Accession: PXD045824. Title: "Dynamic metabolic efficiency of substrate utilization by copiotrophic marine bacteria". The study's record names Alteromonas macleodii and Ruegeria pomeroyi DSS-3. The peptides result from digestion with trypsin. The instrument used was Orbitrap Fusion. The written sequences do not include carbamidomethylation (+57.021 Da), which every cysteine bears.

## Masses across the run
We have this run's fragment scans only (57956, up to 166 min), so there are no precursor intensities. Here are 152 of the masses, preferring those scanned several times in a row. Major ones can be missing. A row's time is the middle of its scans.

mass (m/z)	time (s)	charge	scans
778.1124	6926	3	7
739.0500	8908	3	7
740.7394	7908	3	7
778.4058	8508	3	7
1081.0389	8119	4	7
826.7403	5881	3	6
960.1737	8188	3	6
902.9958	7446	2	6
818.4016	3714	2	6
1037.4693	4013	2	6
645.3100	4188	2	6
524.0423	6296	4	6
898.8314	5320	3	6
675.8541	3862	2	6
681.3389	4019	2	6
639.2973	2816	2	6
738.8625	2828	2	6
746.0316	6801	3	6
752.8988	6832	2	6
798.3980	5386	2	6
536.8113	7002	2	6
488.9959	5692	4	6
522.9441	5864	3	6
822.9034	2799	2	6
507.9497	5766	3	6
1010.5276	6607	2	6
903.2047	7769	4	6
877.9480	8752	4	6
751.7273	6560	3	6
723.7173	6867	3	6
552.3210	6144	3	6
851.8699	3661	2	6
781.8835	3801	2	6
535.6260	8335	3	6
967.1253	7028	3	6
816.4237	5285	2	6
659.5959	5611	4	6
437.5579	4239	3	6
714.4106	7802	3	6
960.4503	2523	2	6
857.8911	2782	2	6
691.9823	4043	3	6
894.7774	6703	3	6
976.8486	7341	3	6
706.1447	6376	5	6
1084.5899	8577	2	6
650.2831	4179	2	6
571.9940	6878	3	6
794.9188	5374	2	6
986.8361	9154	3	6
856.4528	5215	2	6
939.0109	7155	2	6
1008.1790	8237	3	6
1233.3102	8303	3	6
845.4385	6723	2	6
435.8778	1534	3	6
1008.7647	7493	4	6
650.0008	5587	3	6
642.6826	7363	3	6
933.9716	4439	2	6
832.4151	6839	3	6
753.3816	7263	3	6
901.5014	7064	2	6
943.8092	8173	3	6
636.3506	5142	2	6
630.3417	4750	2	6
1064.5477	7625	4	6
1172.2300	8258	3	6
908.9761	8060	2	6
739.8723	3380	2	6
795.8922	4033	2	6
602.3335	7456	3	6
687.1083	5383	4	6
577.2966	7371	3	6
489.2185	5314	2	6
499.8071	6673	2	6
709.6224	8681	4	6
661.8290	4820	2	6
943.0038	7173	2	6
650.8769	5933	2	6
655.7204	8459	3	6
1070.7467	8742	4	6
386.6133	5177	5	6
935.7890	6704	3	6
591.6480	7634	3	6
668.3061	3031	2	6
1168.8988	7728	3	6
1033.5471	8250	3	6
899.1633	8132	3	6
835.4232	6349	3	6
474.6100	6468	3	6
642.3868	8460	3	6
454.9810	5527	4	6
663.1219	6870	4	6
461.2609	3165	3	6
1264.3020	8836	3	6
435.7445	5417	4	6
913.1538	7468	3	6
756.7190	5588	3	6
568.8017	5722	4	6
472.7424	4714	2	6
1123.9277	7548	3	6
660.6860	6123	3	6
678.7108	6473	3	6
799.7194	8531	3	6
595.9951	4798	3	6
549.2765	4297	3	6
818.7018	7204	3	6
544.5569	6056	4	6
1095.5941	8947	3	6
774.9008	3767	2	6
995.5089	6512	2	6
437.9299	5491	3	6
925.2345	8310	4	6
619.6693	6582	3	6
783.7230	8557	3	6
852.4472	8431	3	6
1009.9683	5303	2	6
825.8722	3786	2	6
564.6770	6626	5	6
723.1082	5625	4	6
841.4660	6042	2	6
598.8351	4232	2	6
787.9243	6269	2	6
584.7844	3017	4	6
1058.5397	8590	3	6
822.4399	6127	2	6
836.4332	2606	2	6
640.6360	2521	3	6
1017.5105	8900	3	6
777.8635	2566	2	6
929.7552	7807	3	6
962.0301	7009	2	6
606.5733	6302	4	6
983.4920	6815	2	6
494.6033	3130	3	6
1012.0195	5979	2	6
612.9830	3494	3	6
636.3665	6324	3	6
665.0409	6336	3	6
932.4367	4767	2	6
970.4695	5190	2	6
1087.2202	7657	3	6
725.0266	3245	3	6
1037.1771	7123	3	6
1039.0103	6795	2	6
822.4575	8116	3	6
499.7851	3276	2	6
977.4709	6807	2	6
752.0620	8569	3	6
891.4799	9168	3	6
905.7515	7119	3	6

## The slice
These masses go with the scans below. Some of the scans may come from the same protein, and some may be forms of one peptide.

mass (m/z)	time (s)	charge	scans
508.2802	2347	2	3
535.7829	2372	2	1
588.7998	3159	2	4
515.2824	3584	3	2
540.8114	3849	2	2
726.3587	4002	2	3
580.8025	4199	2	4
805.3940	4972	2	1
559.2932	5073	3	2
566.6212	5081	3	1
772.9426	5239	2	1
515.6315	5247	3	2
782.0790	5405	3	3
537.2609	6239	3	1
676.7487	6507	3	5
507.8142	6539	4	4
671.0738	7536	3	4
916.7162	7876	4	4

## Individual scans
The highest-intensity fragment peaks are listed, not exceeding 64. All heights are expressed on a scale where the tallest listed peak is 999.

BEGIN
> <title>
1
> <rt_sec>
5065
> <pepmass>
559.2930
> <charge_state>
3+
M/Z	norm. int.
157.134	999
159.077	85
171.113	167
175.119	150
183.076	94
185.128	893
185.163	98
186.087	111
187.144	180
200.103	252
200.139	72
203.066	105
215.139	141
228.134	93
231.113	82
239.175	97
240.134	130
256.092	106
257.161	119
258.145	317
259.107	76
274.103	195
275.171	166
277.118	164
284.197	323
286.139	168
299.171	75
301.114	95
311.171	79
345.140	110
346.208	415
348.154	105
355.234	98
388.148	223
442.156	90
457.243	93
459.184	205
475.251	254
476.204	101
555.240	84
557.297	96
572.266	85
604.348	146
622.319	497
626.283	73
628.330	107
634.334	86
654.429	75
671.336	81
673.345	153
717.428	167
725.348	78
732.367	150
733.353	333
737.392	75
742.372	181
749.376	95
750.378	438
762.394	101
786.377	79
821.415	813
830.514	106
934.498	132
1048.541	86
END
Shortlist:
1. ALVASDANIAQFEAQK	99%
Protein: Large ribosomal subunit protein bL9 (rplI, Q5LR48)
Ions assigned: y2 (275.171) | y3 (346.208) | y4 (475.251) | y5 (622.319) | y6 (750.378) | y7 (821.415) | y8 (934.498) | y9 (1048.541) | b2 (185.128) | b3 (284.197) | b4 (355.234) | b6 (557.297) | b7 (628.330) | b8 (742.372) | y2-H2O (257.161) | y2-NH3 (258.145) | y4-H2O (457.243) | y6-H2O (732.367) | y6-NH3 (733.353) | b8-NH3 (725.348) | a2 (157.134) | AS internal (159.077) | VA internal (171.113) | AN internal (186.087) | AQ internal (200.103) | NI-CO internal (200.139) | SD internal (203.066) | NI internal (228.134) | ASD-H2O internal (256.092) | FE-H2O internal (259.107) | ASD internal (274.103) | FE internal (277.118) | ANI internal (299.171) | DAN internal (301.114) | ASDA internal (345.140) | FEA internal (348.154) | SDAN internal (388.148)

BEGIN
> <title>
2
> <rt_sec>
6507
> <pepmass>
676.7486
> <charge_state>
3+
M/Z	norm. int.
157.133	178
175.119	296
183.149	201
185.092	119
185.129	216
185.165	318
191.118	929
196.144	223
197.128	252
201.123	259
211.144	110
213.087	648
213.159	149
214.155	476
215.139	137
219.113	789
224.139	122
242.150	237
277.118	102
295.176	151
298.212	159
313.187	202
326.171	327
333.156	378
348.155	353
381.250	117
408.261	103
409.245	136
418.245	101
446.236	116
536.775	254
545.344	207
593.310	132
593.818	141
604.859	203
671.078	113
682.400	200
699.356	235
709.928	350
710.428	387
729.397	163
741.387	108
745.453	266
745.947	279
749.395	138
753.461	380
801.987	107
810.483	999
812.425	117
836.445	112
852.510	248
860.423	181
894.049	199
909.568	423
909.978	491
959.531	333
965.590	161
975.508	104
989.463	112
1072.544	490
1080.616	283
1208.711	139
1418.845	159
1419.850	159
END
Shortlist:
1. QIALIAPIKDLGLHTVAVR	99%
Protein: Large ribosomal subunit protein bL9 (rplI, Q5LR48)
Ions assigned: y1 (175.119) | y5 (545.344) | y6 (682.400) | y8 (852.510) | y9 (965.590) | y10 (1080.616) | y11 (1208.711) | y11^2 (604.859) | y13 (1418.845) | y13^2 (709.928) | y14^2 (745.453) | y15^2 (801.987) | y17^2 (894.049) | b2 (242.150) | b3 (313.187) | y8-NH3^2 (418.245) | b2-H2O (224.139) | b3-H2O (295.176) | b4-H2O (408.261) | b4-NH3 (409.245) | a2 (214.155) | precursor-NH3^3 (671.078) | IAL internal (298.212) | y13^2+i (710.428) | y13+i (1419.850)

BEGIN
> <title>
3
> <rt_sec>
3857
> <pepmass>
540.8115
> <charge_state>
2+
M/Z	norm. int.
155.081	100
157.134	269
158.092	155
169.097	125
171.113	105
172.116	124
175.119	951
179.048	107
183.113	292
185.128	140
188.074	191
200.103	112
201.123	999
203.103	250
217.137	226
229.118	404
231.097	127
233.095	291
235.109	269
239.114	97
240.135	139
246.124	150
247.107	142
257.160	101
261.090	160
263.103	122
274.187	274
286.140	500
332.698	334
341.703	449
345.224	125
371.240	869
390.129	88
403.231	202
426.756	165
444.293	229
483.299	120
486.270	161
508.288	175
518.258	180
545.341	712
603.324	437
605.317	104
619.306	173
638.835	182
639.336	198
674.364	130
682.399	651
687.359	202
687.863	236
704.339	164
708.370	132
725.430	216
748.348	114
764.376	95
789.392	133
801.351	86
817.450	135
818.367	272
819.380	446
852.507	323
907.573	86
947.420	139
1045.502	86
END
Compared with scan 2, this peptide measures about 947.62 Da lighter. Shared peaks include scan 2's y1, y5, y6 and y8.
Shortlist:
1. DLGLHTVAVR	99%
Protein: Large ribosomal subunit protein bL9 (rplI, Q5LR48)
Ions assigned: y1 (175.119) | y2 (274.187) | y3 (345.224) | y4 (444.293) | y5 (545.341) | y6 (682.399) | y6^2 (341.703) | y8 (852.507) | y8^2 (426.756) | y9^2 (483.299) | b2 (229.118) | b3 (286.140) | y1-NH3 (158.092) | y2-NH3 (257.160) | y6-H2O^2 (332.698) | a2 (201.123) | LG internal (171.113) | HT internal (239.114)
Likely also present: DFAESELDR, charge 2, m/z 541.24; its peaks: b2 (263.103) | y3 (403.231) | y5 (619.306) | y6 (748.348) | y7 (819.380)

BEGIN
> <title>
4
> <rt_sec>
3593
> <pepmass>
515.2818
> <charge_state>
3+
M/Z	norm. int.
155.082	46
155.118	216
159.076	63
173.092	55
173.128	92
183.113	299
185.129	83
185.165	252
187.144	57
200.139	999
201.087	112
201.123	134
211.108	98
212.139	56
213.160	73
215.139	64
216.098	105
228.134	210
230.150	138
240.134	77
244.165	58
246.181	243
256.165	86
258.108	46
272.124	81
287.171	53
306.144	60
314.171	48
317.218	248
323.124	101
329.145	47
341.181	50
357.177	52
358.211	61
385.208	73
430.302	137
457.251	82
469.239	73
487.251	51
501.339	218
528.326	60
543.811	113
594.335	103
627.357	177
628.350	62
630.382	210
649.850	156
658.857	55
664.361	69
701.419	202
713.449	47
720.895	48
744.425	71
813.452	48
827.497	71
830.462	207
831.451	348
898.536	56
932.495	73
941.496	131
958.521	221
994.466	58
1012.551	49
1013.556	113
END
Shortlist:
1. NLETKQEAEALAVK	99%
Protein: Large ribosomal subunit protein bL9 (rplI, Q5LR48)
Ions assigned: y2 (246.181) | y3 (317.218) | y4 (430.302) | y5 (501.339) | y6 (630.382) | y7 (701.419) | y8 (830.462) | y9 (958.521) | y10^2 (543.811) | y11^2 (594.335) | y12^2 (658.857) | b2 (228.134) | b3 (357.177) | y9-NH3 (941.496) | y12-H2O^2 (649.850) | b2-NH3 (211.108) | a2 (200.139) | EA-CO internal (173.092) | AL internal (185.129) | EA internal (201.087) | TK-H2O internal (212.139) | TK internal (230.150) | ALA internal (256.165) | QE internal (258.108) | AEA internal (272.124) | EAL internal (314.171) | QEA internal (329.145) | TKQ internal (358.211) | AEAL internal (385.208) | ETKQ internal (487.251)

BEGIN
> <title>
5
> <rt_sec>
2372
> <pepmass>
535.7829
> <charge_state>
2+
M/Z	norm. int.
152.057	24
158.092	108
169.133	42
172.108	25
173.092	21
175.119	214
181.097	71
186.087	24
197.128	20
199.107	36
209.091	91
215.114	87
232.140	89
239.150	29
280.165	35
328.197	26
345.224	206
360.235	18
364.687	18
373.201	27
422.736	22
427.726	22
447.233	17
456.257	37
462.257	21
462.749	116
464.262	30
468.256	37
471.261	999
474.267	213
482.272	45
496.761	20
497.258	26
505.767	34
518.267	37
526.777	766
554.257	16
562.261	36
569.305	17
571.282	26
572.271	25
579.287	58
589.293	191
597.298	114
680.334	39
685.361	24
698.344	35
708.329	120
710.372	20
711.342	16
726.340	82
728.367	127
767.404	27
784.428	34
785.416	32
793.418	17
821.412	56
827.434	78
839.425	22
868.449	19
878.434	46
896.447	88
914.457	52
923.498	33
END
Shortlist:
1. EPVRDELGR	99%
Protein: Small ribosomal subunit protein uS9 (rspI, Q5LSS4)
Ions assigned: y1 (175.119) | y2 (232.140) | y3 (345.224) | y4 (474.267) | y5 (589.293) | y6^2 (373.201) | y7^2 (422.736) | y8^2 (471.261) | b4 (482.272) | b5 (597.298) | b6 (726.340) | b7 (839.425) | b8 (896.447) | y1-NH3 (158.092) | y2-NH3 (215.114) | y3-NH3 (328.197) | y4-H2O (456.257) | y5-H2O (571.282) | y5-NH3 (572.271) | y6-NH3 (728.367) | y6-NH3^2 (364.687) | y7-NH3 (827.434) | y8-H2O (923.498) | y8-H2O^2 (462.257) | y8-NH3^2 (462.749) | b2-H2O (209.091) | b4-H2O (464.262) | b5-H2O (579.287) | b6-H2O (708.329) | b7-H2O (821.412) | b8-H2O (878.434) | a2 (199.107) | a5 (569.305) | a6 (698.344) | a8 (868.449) | precursor-H2O^2 (526.777) | PV-CO internal (169.133) | PV internal (197.128) | PVRD internal (468.256)

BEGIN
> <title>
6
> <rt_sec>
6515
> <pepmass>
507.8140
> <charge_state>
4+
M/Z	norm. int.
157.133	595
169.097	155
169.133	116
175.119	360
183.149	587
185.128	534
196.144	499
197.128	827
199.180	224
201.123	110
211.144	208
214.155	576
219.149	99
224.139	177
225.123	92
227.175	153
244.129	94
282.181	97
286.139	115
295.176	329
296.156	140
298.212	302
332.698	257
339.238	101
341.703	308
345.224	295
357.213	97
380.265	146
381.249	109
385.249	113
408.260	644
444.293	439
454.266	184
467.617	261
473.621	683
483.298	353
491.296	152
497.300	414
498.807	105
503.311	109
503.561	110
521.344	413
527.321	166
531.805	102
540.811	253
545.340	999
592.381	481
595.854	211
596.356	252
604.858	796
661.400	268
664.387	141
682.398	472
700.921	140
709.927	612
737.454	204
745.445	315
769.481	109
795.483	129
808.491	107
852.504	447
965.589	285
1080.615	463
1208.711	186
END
Same neutral mass as scan 2, in a different charge state and at about the same time. Recurring here: scan 2's y6, y8, y9, y10, y11, y11^2, y13^2 and y14^2.
Shortlist:
1. QIALIAPIKDLGLHTVAVR	99%
Protein: Large ribosomal subunit protein bL9 (rplI, Q5LR48)
Ions assigned: y1 (175.119) | y3 (345.224) | y4 (444.293) | y5 (545.340) | y6 (682.398) | y6^2 (341.703) | y7 (795.483) | y8 (852.504) | y9 (965.589) | y9^2 (483.298) | y10 (1080.615) | y10^2 (540.811) | y11 (1208.711) | y11^2 (604.858) | y12^2 (661.400) | y13^2 (709.927) | y13^3 (473.621) | y14^2 (745.445) | y14^3 (497.300) | y6-H2O (664.387) | y6-H2O^2 (332.698) | y10-H2O^2 (531.805) | y11-H2O^2 (595.854) | y13-H2O^2 (700.921) | b2-H2O (224.139) | b2-NH3 (225.123) | b3-H2O (295.176) | b4-H2O (408.260) | b5-H2O (521.344) | b6-H2O (592.381) | a2 (214.155) | precursor-H2O^4 (503.311) | precursor-NH3^4 (503.561) | IA-CO internal (157.133) | AP internal (169.097) | PI-CO internal (183.149) | IA internal (185.128) | LI-CO internal (199.180) | TV internal (201.123) | PI internal (211.144) | LI internal (227.175) | KD internal (244.129) | IAP internal (282.181) | DLG internal (286.139) | IAL internal (298.212) | PIK internal (339.238) | IKD internal (357.213) | PIKD internal (454.266) | y11-H2O^2+i (596.356)

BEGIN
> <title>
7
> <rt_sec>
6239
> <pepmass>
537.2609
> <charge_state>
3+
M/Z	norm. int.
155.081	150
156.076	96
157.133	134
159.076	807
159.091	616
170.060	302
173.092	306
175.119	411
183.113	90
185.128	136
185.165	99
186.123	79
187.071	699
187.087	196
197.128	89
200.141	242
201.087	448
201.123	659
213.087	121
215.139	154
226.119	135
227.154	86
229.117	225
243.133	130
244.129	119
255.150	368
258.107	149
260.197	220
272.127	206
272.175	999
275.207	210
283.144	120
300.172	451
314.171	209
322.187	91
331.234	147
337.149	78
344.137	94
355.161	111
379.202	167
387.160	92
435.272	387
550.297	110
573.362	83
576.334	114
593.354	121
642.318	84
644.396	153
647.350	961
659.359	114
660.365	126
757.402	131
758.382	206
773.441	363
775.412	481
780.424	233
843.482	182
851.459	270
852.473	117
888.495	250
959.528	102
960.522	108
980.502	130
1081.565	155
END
Shortlist:
1. DAAEAATEAGFSVDKK	99%
Protein: Large ribosomal subunit protein bL9 (rplI, Q5LR48)
Ions assigned: y2 (275.207) | y5 (576.334) | y7 (780.424) | y8 (851.459) | y9 (980.502) | b2 (187.071) | b3 (258.107) | a2 (159.076)
Likely also present: IWEAIEAKL, charge 2, m/z 536.80; its peaks: y2 (260.197) | b2 (300.172) | y3 (331.234) | y5 (573.362) | y6 (644.396) | y7 (773.441)

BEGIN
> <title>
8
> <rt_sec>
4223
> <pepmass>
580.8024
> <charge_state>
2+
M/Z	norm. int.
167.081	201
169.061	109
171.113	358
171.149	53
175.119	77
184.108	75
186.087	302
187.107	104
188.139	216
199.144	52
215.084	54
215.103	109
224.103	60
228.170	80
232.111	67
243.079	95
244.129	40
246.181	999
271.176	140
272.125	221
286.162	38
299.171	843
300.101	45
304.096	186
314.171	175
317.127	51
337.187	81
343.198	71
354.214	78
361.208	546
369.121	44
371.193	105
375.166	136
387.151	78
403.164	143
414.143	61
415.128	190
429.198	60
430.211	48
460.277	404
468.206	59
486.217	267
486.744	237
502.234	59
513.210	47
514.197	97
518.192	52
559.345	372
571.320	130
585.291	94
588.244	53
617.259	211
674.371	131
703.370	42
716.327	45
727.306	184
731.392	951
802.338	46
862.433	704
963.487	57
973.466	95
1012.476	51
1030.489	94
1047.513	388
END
Shortlist:
1. LGQMGDVVDVK	99%
Protein: Large ribosomal subunit protein bL9 (rplI, Q5LR48)
Ions assigned: y2 (246.181) | y3 (361.208) | y4 (460.277) | y5 (559.345) | y6 (674.371) | y7 (731.392) | y8 (862.433) | y10 (1047.513) | b2 (171.113) | b3 (299.171) | b4 (430.211) | y2-H2O (228.170) | y3-H2O (343.198) | y9-NH3 (973.466) | y9-H2O^2 (486.744) | y10-NH3 (1030.489) | a3 (271.176) | VV-CO internal (171.149) | GQ internal (186.087) | DV-CO internal (187.107) | VV internal (199.144) | DV internal (215.103) | GDV internal (272.125) | MGD internal (304.096) | DVV internal (314.171) | GQM internal (317.127) | GDVV internal (371.193) | MGDV internal (403.164) | DVVD internal (429.198)

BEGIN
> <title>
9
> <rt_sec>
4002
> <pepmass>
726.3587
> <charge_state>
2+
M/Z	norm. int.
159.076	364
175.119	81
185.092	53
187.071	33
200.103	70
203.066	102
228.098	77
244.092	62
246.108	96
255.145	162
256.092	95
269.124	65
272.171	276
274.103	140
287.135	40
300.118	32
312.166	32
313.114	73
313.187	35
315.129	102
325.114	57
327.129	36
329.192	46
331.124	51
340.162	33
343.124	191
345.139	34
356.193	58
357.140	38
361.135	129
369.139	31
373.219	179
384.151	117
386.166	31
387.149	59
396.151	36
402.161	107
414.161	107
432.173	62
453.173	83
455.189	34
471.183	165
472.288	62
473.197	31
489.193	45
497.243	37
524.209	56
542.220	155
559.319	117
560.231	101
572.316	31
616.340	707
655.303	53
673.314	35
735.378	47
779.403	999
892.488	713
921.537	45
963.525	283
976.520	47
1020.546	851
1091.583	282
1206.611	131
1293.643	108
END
Shortlist:
1. SASDAGALYGSVTPR	99%
Protein: Large ribosomal subunit protein bL9 (rplI, Q5LR48)
Ions assigned: y1 (175.119) | y2 (272.171) | y3 (373.219) | y4 (472.288) | y5 (559.319) | y6 (616.340) | y7 (779.403) | y8 (892.488) | y9 (963.525) | y10 (1020.546) | y11 (1091.583) | y12 (1206.611) | y13 (1293.643) | b2 (159.076) | b3 (246.108) | b4 (361.135) | b5 (432.173) | b6 (489.193) | b7 (560.231) | b8 (673.314) | y2-NH3 (255.145) | y3-NH3 (356.193) | b3-H2O (228.098) | b4-H2O (343.124) | b5-H2O (414.161) | b6-H2O (471.183) | b7-H2O (542.220) | b8-H2O (655.303) | DA internal (187.071) | AGA internal (200.103) | SD internal (203.066) | DAG internal (244.092) | ASD-H2O internal (256.092) | ASD internal (274.103) | AGAL internal (313.187) | DAGA internal (315.129) | SDAG internal (331.124) | ASDA internal (345.139)

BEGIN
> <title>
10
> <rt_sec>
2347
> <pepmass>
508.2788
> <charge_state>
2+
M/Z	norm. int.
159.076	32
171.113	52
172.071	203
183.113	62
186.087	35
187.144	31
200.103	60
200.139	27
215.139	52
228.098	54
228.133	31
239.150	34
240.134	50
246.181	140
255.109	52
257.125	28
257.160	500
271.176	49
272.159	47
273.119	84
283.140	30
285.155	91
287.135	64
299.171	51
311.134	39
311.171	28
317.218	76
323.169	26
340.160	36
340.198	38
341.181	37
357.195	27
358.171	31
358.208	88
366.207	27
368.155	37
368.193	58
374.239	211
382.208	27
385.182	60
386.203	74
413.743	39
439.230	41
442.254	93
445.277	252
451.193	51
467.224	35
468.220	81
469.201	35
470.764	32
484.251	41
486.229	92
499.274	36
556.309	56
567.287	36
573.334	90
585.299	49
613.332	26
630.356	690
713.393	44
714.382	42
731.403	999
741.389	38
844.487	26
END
Shortlist:
1. GGGLTGQAGAVK	99%
Protein: Small ribosomal subunit protein uS9 (rspI, Q5LSS4)
Ions assigned: y2 (246.181) | y3 (317.218) | y4 (374.239) | y5 (445.277) | y6 (573.334) | y7 (630.356) | y8 (731.403) | y8^2 (366.207) | y9 (844.487) | b3 (172.071) | b4 (285.155) | b5 (386.203) | y6-NH3 (556.309) | y7-NH3 (613.332) | y8-H2O (713.393) | y8-NH3 (714.382) | y9-H2O^2 (413.743) | y10-H2O^2 (442.254) | y11-H2O^2 (470.764) | b5-H2O (368.193) | a4 (257.160) | a5 (358.208) | precursor-H2O^2 (499.274) | TG internal (159.076) | GL internal (171.113) | GQ internal (186.087) | LT-CO internal (187.144) | QA internal (200.103) | LT internal (215.139) | GGL internal (228.133) | GQA internal (257.125) | GLT internal (272.159) | TGQ internal (287.135) | AGAV internal (299.171) | TGQA internal (358.171)

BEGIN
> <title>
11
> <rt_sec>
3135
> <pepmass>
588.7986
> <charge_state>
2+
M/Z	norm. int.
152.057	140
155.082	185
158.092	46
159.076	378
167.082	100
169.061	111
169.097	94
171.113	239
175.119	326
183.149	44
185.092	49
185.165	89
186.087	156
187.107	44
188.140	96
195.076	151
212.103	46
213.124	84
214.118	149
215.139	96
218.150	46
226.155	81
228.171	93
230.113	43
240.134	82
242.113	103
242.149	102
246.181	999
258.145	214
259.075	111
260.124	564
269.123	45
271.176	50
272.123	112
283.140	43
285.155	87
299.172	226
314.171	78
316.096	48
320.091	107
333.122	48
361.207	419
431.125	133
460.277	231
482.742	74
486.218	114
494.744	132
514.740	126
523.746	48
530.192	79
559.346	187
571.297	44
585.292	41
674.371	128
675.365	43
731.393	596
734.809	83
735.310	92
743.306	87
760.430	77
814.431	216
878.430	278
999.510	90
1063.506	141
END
Relative to scan 8, the neutral mass is about 15.99 Da heavier. The peaks in common include that scan's b2, b3, y2, y3, y4, y5, y6 and y7. Shifted by that mass: scan 8's y8 to 878.430, y10 to 1063.506.
Shortlist:
1. LGQM[Oxidation]GDVVDVK	99%
Protein: Large ribosomal subunit protein bL9 (rplI, Q5LR48)
Ions assigned: y2 (246.181) | y3 (361.207) | y4 (460.277) | y5 (559.346) | y6 (674.371) | y7 (731.393) | y8 (878.430) | y10 (1063.506) | b2 (171.113) | b3 (299.172) | y2-H2O (228.171) | y8-CH4SO (814.431) | y9-H2O^2 (494.744) | y10-CH4SO (999.510) | y10-NH3^2 (523.746) | a3 (271.176) | GDV internal (272.123) | DVV internal (314.171) | M[Oxidation]GD internal (320.091) | GQM[Oxidation] internal (333.122)

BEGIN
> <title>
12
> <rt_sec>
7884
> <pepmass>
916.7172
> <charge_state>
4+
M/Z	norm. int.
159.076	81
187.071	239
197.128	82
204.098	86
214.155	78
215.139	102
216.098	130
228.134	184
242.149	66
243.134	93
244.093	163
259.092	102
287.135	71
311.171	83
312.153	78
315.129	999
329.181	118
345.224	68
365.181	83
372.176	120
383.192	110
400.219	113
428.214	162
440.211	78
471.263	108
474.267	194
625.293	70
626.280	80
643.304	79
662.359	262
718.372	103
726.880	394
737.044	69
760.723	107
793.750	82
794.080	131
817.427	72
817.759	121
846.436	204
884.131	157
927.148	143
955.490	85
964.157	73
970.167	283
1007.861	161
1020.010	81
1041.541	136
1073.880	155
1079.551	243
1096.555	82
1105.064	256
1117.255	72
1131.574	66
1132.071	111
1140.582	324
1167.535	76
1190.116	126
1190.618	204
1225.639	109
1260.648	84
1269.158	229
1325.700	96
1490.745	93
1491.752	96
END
Compared with scan 5, this peptide measures about 2593.29 Da heavier. Shared peaks include that scan's y3, y4 and y8^2.
Shortlist:
1. ADQINTLEELSAVAGLESLAADEPREPVRDELGR	55%
2. ADQINTLEELSAVAGLETVAADEPREPVRDELGR	45%
Another sequence also explains some of the peaks.
Protein: Small ribosomal subunit protein uS9 (rspI, Q5LSS4), if the peptide is right
Ions assigned (first sequence): y3 (345.224) | y4 (474.267) | y8^2 (471.263) | y11^2 (662.359) | y12^2 (726.880) | y17^2 (955.490) | y18^2 (1020.010) | y20^2 (1105.064) | y20^3 (737.044) | y21^2 (1140.582) | y21^3 (760.723) | y22^2 (1190.116) | y22^3 (793.750) | y23^2 (1225.639) | y23^3 (817.427) | y24^2 (1269.158) | y24^3 (846.436) | y25^2 (1325.700) | y25^3 (884.131) | y26^3 (927.148) | y27^3 (970.167) | y28^3 (1007.861) | y29^3 (1041.541) | y30^3 (1079.551) | y31^3 (1117.255) | b2 (187.071) | b3 (315.129) | b4 (428.214) | b6 (643.304) | y12-NH3^2 (718.372) | y20-NH3^2 (1096.555) | y21-H2O^2 (1131.574) | y21-NH3^2 (1132.071) | y24-NH3^2 (1260.648) | b6-H2O (625.293) | b6-NH3 (626.280) | a2 (159.076) | a3 (287.135) | a4 (400.219) | PV internal (197.128) | QI-CO internal (214.155) | TL internal (215.139) | NT internal (216.098) | IN internal (228.134) | QI internal (242.149) | LE internal (243.134) | DQ internal (244.093) | EE internal (259.092) | INT-H2O internal (311.171) | INT internal (329.181) | LEE internal (372.176) | y22^3+i (794.080) | y23^3+i (817.759) | y22^2+i (1190.618)

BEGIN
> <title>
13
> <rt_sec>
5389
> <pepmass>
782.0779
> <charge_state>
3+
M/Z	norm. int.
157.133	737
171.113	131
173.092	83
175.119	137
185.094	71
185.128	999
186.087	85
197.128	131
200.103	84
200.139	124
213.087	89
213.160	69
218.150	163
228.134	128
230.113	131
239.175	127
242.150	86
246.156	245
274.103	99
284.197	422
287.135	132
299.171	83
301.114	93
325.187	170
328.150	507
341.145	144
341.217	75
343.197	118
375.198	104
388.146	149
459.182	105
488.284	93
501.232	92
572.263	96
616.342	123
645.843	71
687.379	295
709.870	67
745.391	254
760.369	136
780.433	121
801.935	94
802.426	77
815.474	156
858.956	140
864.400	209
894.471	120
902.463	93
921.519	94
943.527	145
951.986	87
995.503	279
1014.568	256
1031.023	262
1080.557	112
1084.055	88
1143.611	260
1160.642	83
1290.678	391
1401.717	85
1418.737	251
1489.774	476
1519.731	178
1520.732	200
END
Compared with scan 1, the neutral mass is about 668.35 Da heavier. Recurring here: scan 1's b2 and b3. Shifted by that mass: that scan's y2 to 943.527 (y8 here), y3 to 1014.568 (y9 here), y4 to 1143.611 (y10 here), y5 to 1290.678 (y11 here), y6 to 1418.737 (y12 here).
Shortlist:
1. ALVASDANIAQFEAQKAQLEAR	99%
Protein: Large ribosomal subunit protein bL9 (rplI, Q5LR48)
Ions assigned: y1 (175.119) | y2 (246.156) | y3 (375.198) | y4 (488.284) | y5 (616.342) | y6 (687.379) | y7 (815.474) | y8 (943.527) | y9 (1014.568) | y10 (1143.611) | y11 (1290.678) | y11^2 (645.843) | y12 (1418.737) | y12^2 (709.870) | y13 (1489.774) | y13^2 (745.391) | y14^2 (801.935) | y15^2 (858.956) | y16^2 (894.471) | y17^2 (951.986) | y18^2 (995.503) | y19^2 (1031.023) | y20^2 (1080.557) | b2 (185.128) | b3 (284.197) | a2 (157.133) | VA internal (171.113) | AN internal (186.087) | AQ internal (200.103) | KA internal (200.139) | LV internal (213.160) | NI internal (228.134) | QL internal (242.150) | ASD internal (274.103) | ANI internal (299.171) | DAN internal (301.114) | SDAN internal (388.146)

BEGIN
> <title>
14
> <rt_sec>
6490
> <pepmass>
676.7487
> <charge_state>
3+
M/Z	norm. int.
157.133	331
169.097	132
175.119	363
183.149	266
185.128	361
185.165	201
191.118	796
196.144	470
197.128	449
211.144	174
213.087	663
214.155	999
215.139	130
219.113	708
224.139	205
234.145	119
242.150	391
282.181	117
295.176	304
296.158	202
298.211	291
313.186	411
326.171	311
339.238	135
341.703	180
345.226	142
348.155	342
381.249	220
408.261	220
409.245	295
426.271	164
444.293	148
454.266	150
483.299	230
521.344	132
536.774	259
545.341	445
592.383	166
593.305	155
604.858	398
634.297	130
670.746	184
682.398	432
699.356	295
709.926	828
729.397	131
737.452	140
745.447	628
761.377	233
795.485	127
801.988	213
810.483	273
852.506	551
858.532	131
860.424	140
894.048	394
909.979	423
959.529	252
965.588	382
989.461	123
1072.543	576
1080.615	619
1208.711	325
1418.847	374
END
The same precursor as scan 2 and at about the same time. Recurring here: scan 2's y10, y11, y11^2, y13, y13^2, y14^2, y15^2 and y17^2.
Shortlist:
1. QIALIAPIKDLGLHTVAVR	99%
Protein: Large ribosomal subunit protein bL9 (rplI, Q5LR48)
Ions assigned: y1 (175.119) | y3 (345.226) | y4 (444.293) | y5 (545.341) | y6 (682.398) | y6^2 (341.703) | y7 (795.485) | y8 (852.506) | y9 (965.588) | y9^2 (483.299) | y10 (1080.615) | y11 (1208.711) | y11^2 (604.858) | y13 (1418.847) | y13^2 (709.926) | y14^2 (745.447) | y15^2 (801.988) | y16^2 (858.532) | y17^2 (894.048) | b2 (242.150) | b3 (313.186) | b4 (426.271) | b2-H2O (224.139) | b3-H2O (295.176) | b3-NH3 (296.158) | b4-H2O (408.261) | b4-NH3 (409.245) | b5-H2O (521.344) | b6-H2O (592.383) | a2 (214.155) | precursor-H2O^3 (670.746) | IA-CO internal (157.133) | AP internal (169.097) | PI-CO internal (183.149) | IA internal (185.128) | PI internal (211.144) | IAP internal (282.181) | IAL internal (298.211) | PIK internal (339.238) | PIKD internal (454.266)

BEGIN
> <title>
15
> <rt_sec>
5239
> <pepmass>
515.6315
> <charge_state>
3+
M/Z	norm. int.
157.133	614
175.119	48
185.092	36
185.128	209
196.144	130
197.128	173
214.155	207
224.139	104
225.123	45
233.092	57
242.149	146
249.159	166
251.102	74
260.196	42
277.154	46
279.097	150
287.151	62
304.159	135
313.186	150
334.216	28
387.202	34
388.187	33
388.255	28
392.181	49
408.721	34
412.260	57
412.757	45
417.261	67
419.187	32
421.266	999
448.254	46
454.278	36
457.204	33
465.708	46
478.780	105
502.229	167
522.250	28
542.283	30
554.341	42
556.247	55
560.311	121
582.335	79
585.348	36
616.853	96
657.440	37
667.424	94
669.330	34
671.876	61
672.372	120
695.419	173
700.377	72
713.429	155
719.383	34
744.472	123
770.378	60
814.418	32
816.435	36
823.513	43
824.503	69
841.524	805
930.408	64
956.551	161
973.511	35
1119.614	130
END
Shortlist:
1. ALQLYDPSLRGALK	99%
Protein: Small ribosomal subunit protein uS9 (rspI, Q5LSS4)
Ions assigned: y2 (260.196) | y4 (388.255) | y6 (657.440) | y7 (744.472) | y8 (841.524) | y8^2 (421.266) | y9 (956.551) | y9^2 (478.780) | y10 (1119.614) | y10^2 (560.311) | y11^2 (616.853) | b2 (185.128) | b3 (313.186) | y8-H2O (823.513) | y8-NH3 (824.503) | y8-H2O^2 (412.260) | y8-NH3^2 (412.757) | y12-H2O^2 (671.876) | y12-NH3^2 (672.372) | a2 (157.133) | PS internal (185.092) | LQ-CO internal (214.155) | LQ internal (242.149) | LY-CO internal (249.159) | YD-CO internal (251.102) | LY internal (277.154) | YD internal (279.097) | LYD internal (392.181) | PSLR internal (454.278) | PSLRGA internal (582.335)

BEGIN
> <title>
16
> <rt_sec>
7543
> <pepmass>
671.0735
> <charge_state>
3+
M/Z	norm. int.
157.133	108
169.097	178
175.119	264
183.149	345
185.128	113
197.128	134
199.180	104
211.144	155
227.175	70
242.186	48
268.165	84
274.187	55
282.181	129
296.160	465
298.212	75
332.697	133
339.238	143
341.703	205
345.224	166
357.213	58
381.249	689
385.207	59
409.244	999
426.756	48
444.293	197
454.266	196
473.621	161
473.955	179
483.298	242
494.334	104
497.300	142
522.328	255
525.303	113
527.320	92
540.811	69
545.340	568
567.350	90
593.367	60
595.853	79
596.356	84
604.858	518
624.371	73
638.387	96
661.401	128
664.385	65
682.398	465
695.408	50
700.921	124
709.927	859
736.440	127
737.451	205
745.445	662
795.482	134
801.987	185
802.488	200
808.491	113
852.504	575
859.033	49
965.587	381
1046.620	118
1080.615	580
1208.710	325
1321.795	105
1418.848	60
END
Against scan 2, this peptide measures about 17.03 Da lighter. Recurring here: scan 2's y9, y10, y11, y11^2, y13, y13^2, y14^2 and y15^2. Shifted by that mass: scan 2's b3 to 296.160.
Shortlist:
1. [Gln->pyro-Glu]-QIALIAPIKDLGLHTVAVR	99%
Protein: Large ribosomal subunit protein bL9 (rplI, Q5LR48)
Ions assigned: y1 (175.119) | y2 (274.187) | y3 (345.224) | y4 (444.293) | y5 (545.340) | y6 (682.398) | y6^2 (341.703) | y7 (795.482) | y8 (852.504) | y8^2 (426.756) | y9 (965.587) | y9^2 (483.298) | y10 (1080.615) | y10^2 (540.811) | y11 (1208.710) | y11^2 (604.858) | y12 (1321.795) | y12^2 (661.401) | y13 (1418.848) | y13^2 (709.927) | y14^2 (745.445) | y15^2 (801.987) | b3 (296.160) | b4 (409.244) | b5 (522.328) | b6 (593.367) | b10 (1046.620) | y6-H2O (664.385) | y6-H2O^2 (332.697) | y11-H2O^2 (595.853) | y13-H2O^2 (700.921) | y14-H2O^2 (736.440) | a2 (197.128) | a3 (268.165) | a4 (381.249) | a5 (494.334) | IA-CO internal (157.133) | AP internal (169.097) | PI-CO internal (183.149) | IA internal (185.128) | LI-CO internal (199.180) | PI internal (211.144) | LI internal (227.175) | IK internal (242.186) | IAP internal (282.181) | IAL internal (298.212) | PIK internal (339.238) | IKD internal (357.213) | PIKD internal (454.266) | PIKDL internal (567.350) | PIKDLG internal (624.371) | y11-H2O^2+i (596.356) | y15^2+i (802.488)

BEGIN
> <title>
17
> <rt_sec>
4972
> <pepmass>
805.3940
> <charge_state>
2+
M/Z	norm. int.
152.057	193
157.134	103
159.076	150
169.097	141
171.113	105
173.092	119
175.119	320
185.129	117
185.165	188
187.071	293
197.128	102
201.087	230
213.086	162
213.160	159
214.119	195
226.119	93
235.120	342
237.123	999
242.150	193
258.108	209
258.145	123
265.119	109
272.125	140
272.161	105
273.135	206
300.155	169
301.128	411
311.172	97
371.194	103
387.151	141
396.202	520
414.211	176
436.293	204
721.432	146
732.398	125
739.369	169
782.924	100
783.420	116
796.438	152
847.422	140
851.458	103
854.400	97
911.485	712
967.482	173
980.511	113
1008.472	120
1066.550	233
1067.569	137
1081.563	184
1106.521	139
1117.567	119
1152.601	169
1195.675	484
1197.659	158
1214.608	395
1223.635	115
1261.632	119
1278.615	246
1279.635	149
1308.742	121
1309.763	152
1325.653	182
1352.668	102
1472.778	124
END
Same neutral mass as scan 7, at another charge, but 21 min earlier. Recurring here: that scan's b2, b3, y8 and y9.
Shortlist:
1. DAAEAATEAGFSVDKK	90%
Protein: Large ribosomal subunit protein bL9 (rplI, Q5LR48)
Ions assigned: y8 (851.458) | y9 (980.511) | y10 (1081.563) | y11 (1152.601) | y12 (1223.635) | y13 (1352.668) | b2 (187.071) | b3 (258.108) | b4 (387.151) | y15-NH3^2 (739.369) | a2 (159.076)

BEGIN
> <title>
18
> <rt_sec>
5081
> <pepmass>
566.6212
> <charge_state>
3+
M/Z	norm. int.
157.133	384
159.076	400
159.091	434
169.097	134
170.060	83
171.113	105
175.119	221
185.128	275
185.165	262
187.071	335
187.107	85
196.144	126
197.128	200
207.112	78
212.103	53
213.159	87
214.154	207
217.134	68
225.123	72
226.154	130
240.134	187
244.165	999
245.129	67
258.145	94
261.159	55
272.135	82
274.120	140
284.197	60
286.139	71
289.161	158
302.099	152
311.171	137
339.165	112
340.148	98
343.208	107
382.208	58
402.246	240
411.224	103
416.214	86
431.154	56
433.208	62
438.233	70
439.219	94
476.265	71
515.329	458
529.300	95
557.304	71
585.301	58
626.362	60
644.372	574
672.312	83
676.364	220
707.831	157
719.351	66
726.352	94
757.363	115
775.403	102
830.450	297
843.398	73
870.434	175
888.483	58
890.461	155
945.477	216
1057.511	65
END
Shortlist:
1. ALVASDANIAQFEAQK + a sodium ion in place of a proton (+21.982 Da) (site open)	40%
2. another sequence or form	60%
Protein: Large ribosomal subunit protein bL9 (rplI, Q5LR48), if the peptide is right
Ions assigned: y7 (843.398) | y12^2 (672.312) | y13^2 (707.831) | y14^2 (757.363) | b2 (185.128) | b3 (284.197) | y2-NH3 (258.145) | a2 (157.133)

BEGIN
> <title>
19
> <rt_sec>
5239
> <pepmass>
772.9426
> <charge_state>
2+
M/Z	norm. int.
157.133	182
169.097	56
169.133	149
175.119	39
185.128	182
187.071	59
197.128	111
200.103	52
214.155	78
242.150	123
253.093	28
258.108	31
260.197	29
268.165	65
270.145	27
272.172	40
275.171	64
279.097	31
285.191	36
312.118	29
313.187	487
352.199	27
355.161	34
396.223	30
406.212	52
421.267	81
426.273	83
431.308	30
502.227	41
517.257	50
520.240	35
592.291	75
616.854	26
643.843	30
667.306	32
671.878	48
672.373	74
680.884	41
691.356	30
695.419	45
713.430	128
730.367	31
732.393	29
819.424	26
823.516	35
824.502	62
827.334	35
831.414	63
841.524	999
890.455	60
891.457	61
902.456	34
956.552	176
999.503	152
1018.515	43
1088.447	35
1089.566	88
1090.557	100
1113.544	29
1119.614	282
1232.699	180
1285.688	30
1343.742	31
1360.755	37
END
Same neutral mass as scan 15, at another charge and at about the same time. Recurring here: scan 15's b2, b3, y2, y8, y8^2, y9, y10 and y11^2.
Shortlist:
1. ALQLYDPSLRGALK	90%
Protein: Small ribosomal subunit protein uS9 (rspI, Q5LSS4)
Ions assigned: y2 (260.197) | y8 (841.524) | y8^2 (421.267) | y9 (956.552) | y10 (1119.614) | y11 (1232.699) | y11^2 (616.854) | y12 (1360.755) | y12^2 (680.884) | b2 (185.128) | b3 (313.187) | b4 (426.273) | b12 (1285.688) | y8-H2O (823.516) | y8-NH3 (824.502) | y12-NH3 (1343.742) | y12-H2O^2 (671.878) | y12-NH3^2 (672.373) | a2 (157.133) | a3 (285.191) | LQ-CO internal (214.155) | LQ internal (242.150) | YD internal (279.097) | QLYD internal (520.240)
Likely also present: TIHDAECFNLNPATNVMNPR, charge 3, m/z 772.03; its peaks: y1 (175.119) | y2 (272.172) | b3 (352.199) | y4 (517.257) | b6 (667.306) | y6 (730.367) | b7 (827.334) | y7 (831.414) | y8 (902.456) | y9 (999.503) | b9 (1088.447) | y10 (1113.544)

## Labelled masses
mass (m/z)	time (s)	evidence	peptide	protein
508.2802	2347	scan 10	GGGLTGQAGAVK	rspI
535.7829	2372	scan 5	EPVRDELGR	rspI
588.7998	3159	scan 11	LGQM[Oxidation]GDVVDVK	rplI
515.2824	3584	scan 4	NLETKQEAEALAVK	rplI
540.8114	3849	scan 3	DLGLHTVAVR	rplI
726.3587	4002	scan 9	SASDAGALYGSVTPR	rplI
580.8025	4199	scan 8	LGQMGDVVDVK	rplI
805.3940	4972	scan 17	DAAEAATEAGFSVDKK	rplI
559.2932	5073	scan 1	ALVASDANIAQFEAQK	rplI
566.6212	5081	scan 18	ALVASDANIAQFEAQK with a sodium ion in place of a proton (+21.982 Da); the site is not settled (only a guess)	rplI, if the peptide is right
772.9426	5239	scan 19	ALQLYDPSLRGALK	rspI
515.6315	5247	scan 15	ALQLYDPSLRGALK	rspI
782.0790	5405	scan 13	ALVASDANIAQFEAQKAQLEAR	rplI
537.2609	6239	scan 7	DAAEAATEAGFSVDKK	rplI
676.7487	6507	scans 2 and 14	QIALIAPIKDLGLHTVAVR	rplI
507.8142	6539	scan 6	QIALIAPIKDLGLHTVAVR	rplI
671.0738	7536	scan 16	[Gln->pyro-Glu]-QIALIAPIKDLGLHTVAVR	rplI
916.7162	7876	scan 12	ADQINTLEELSAVAGLESLAADEPREPVRDELGR (uncertain)	rspI, if the peptide is right

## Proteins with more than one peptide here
- Scans 1, 2, 3, 4, 6, 7, 8, 9, 11, 13, 14, 16 and 17: 8 peptides of Large ribosomal subunit protein bL9 (rplI, Q5LR48). These scans cover residues 12-22, 36-71 and 82-131 of its 200 residues. Scan 18 may belong here too.
- Scans 5, 10, 15 and 19: 3 peptides of Small ribosomal subunit protein uS9 (rspI, Q5LSS4). These scans cover residues 27-35, 99-110 and 116-129 of its 160 residues. Scan 12 may belong here too.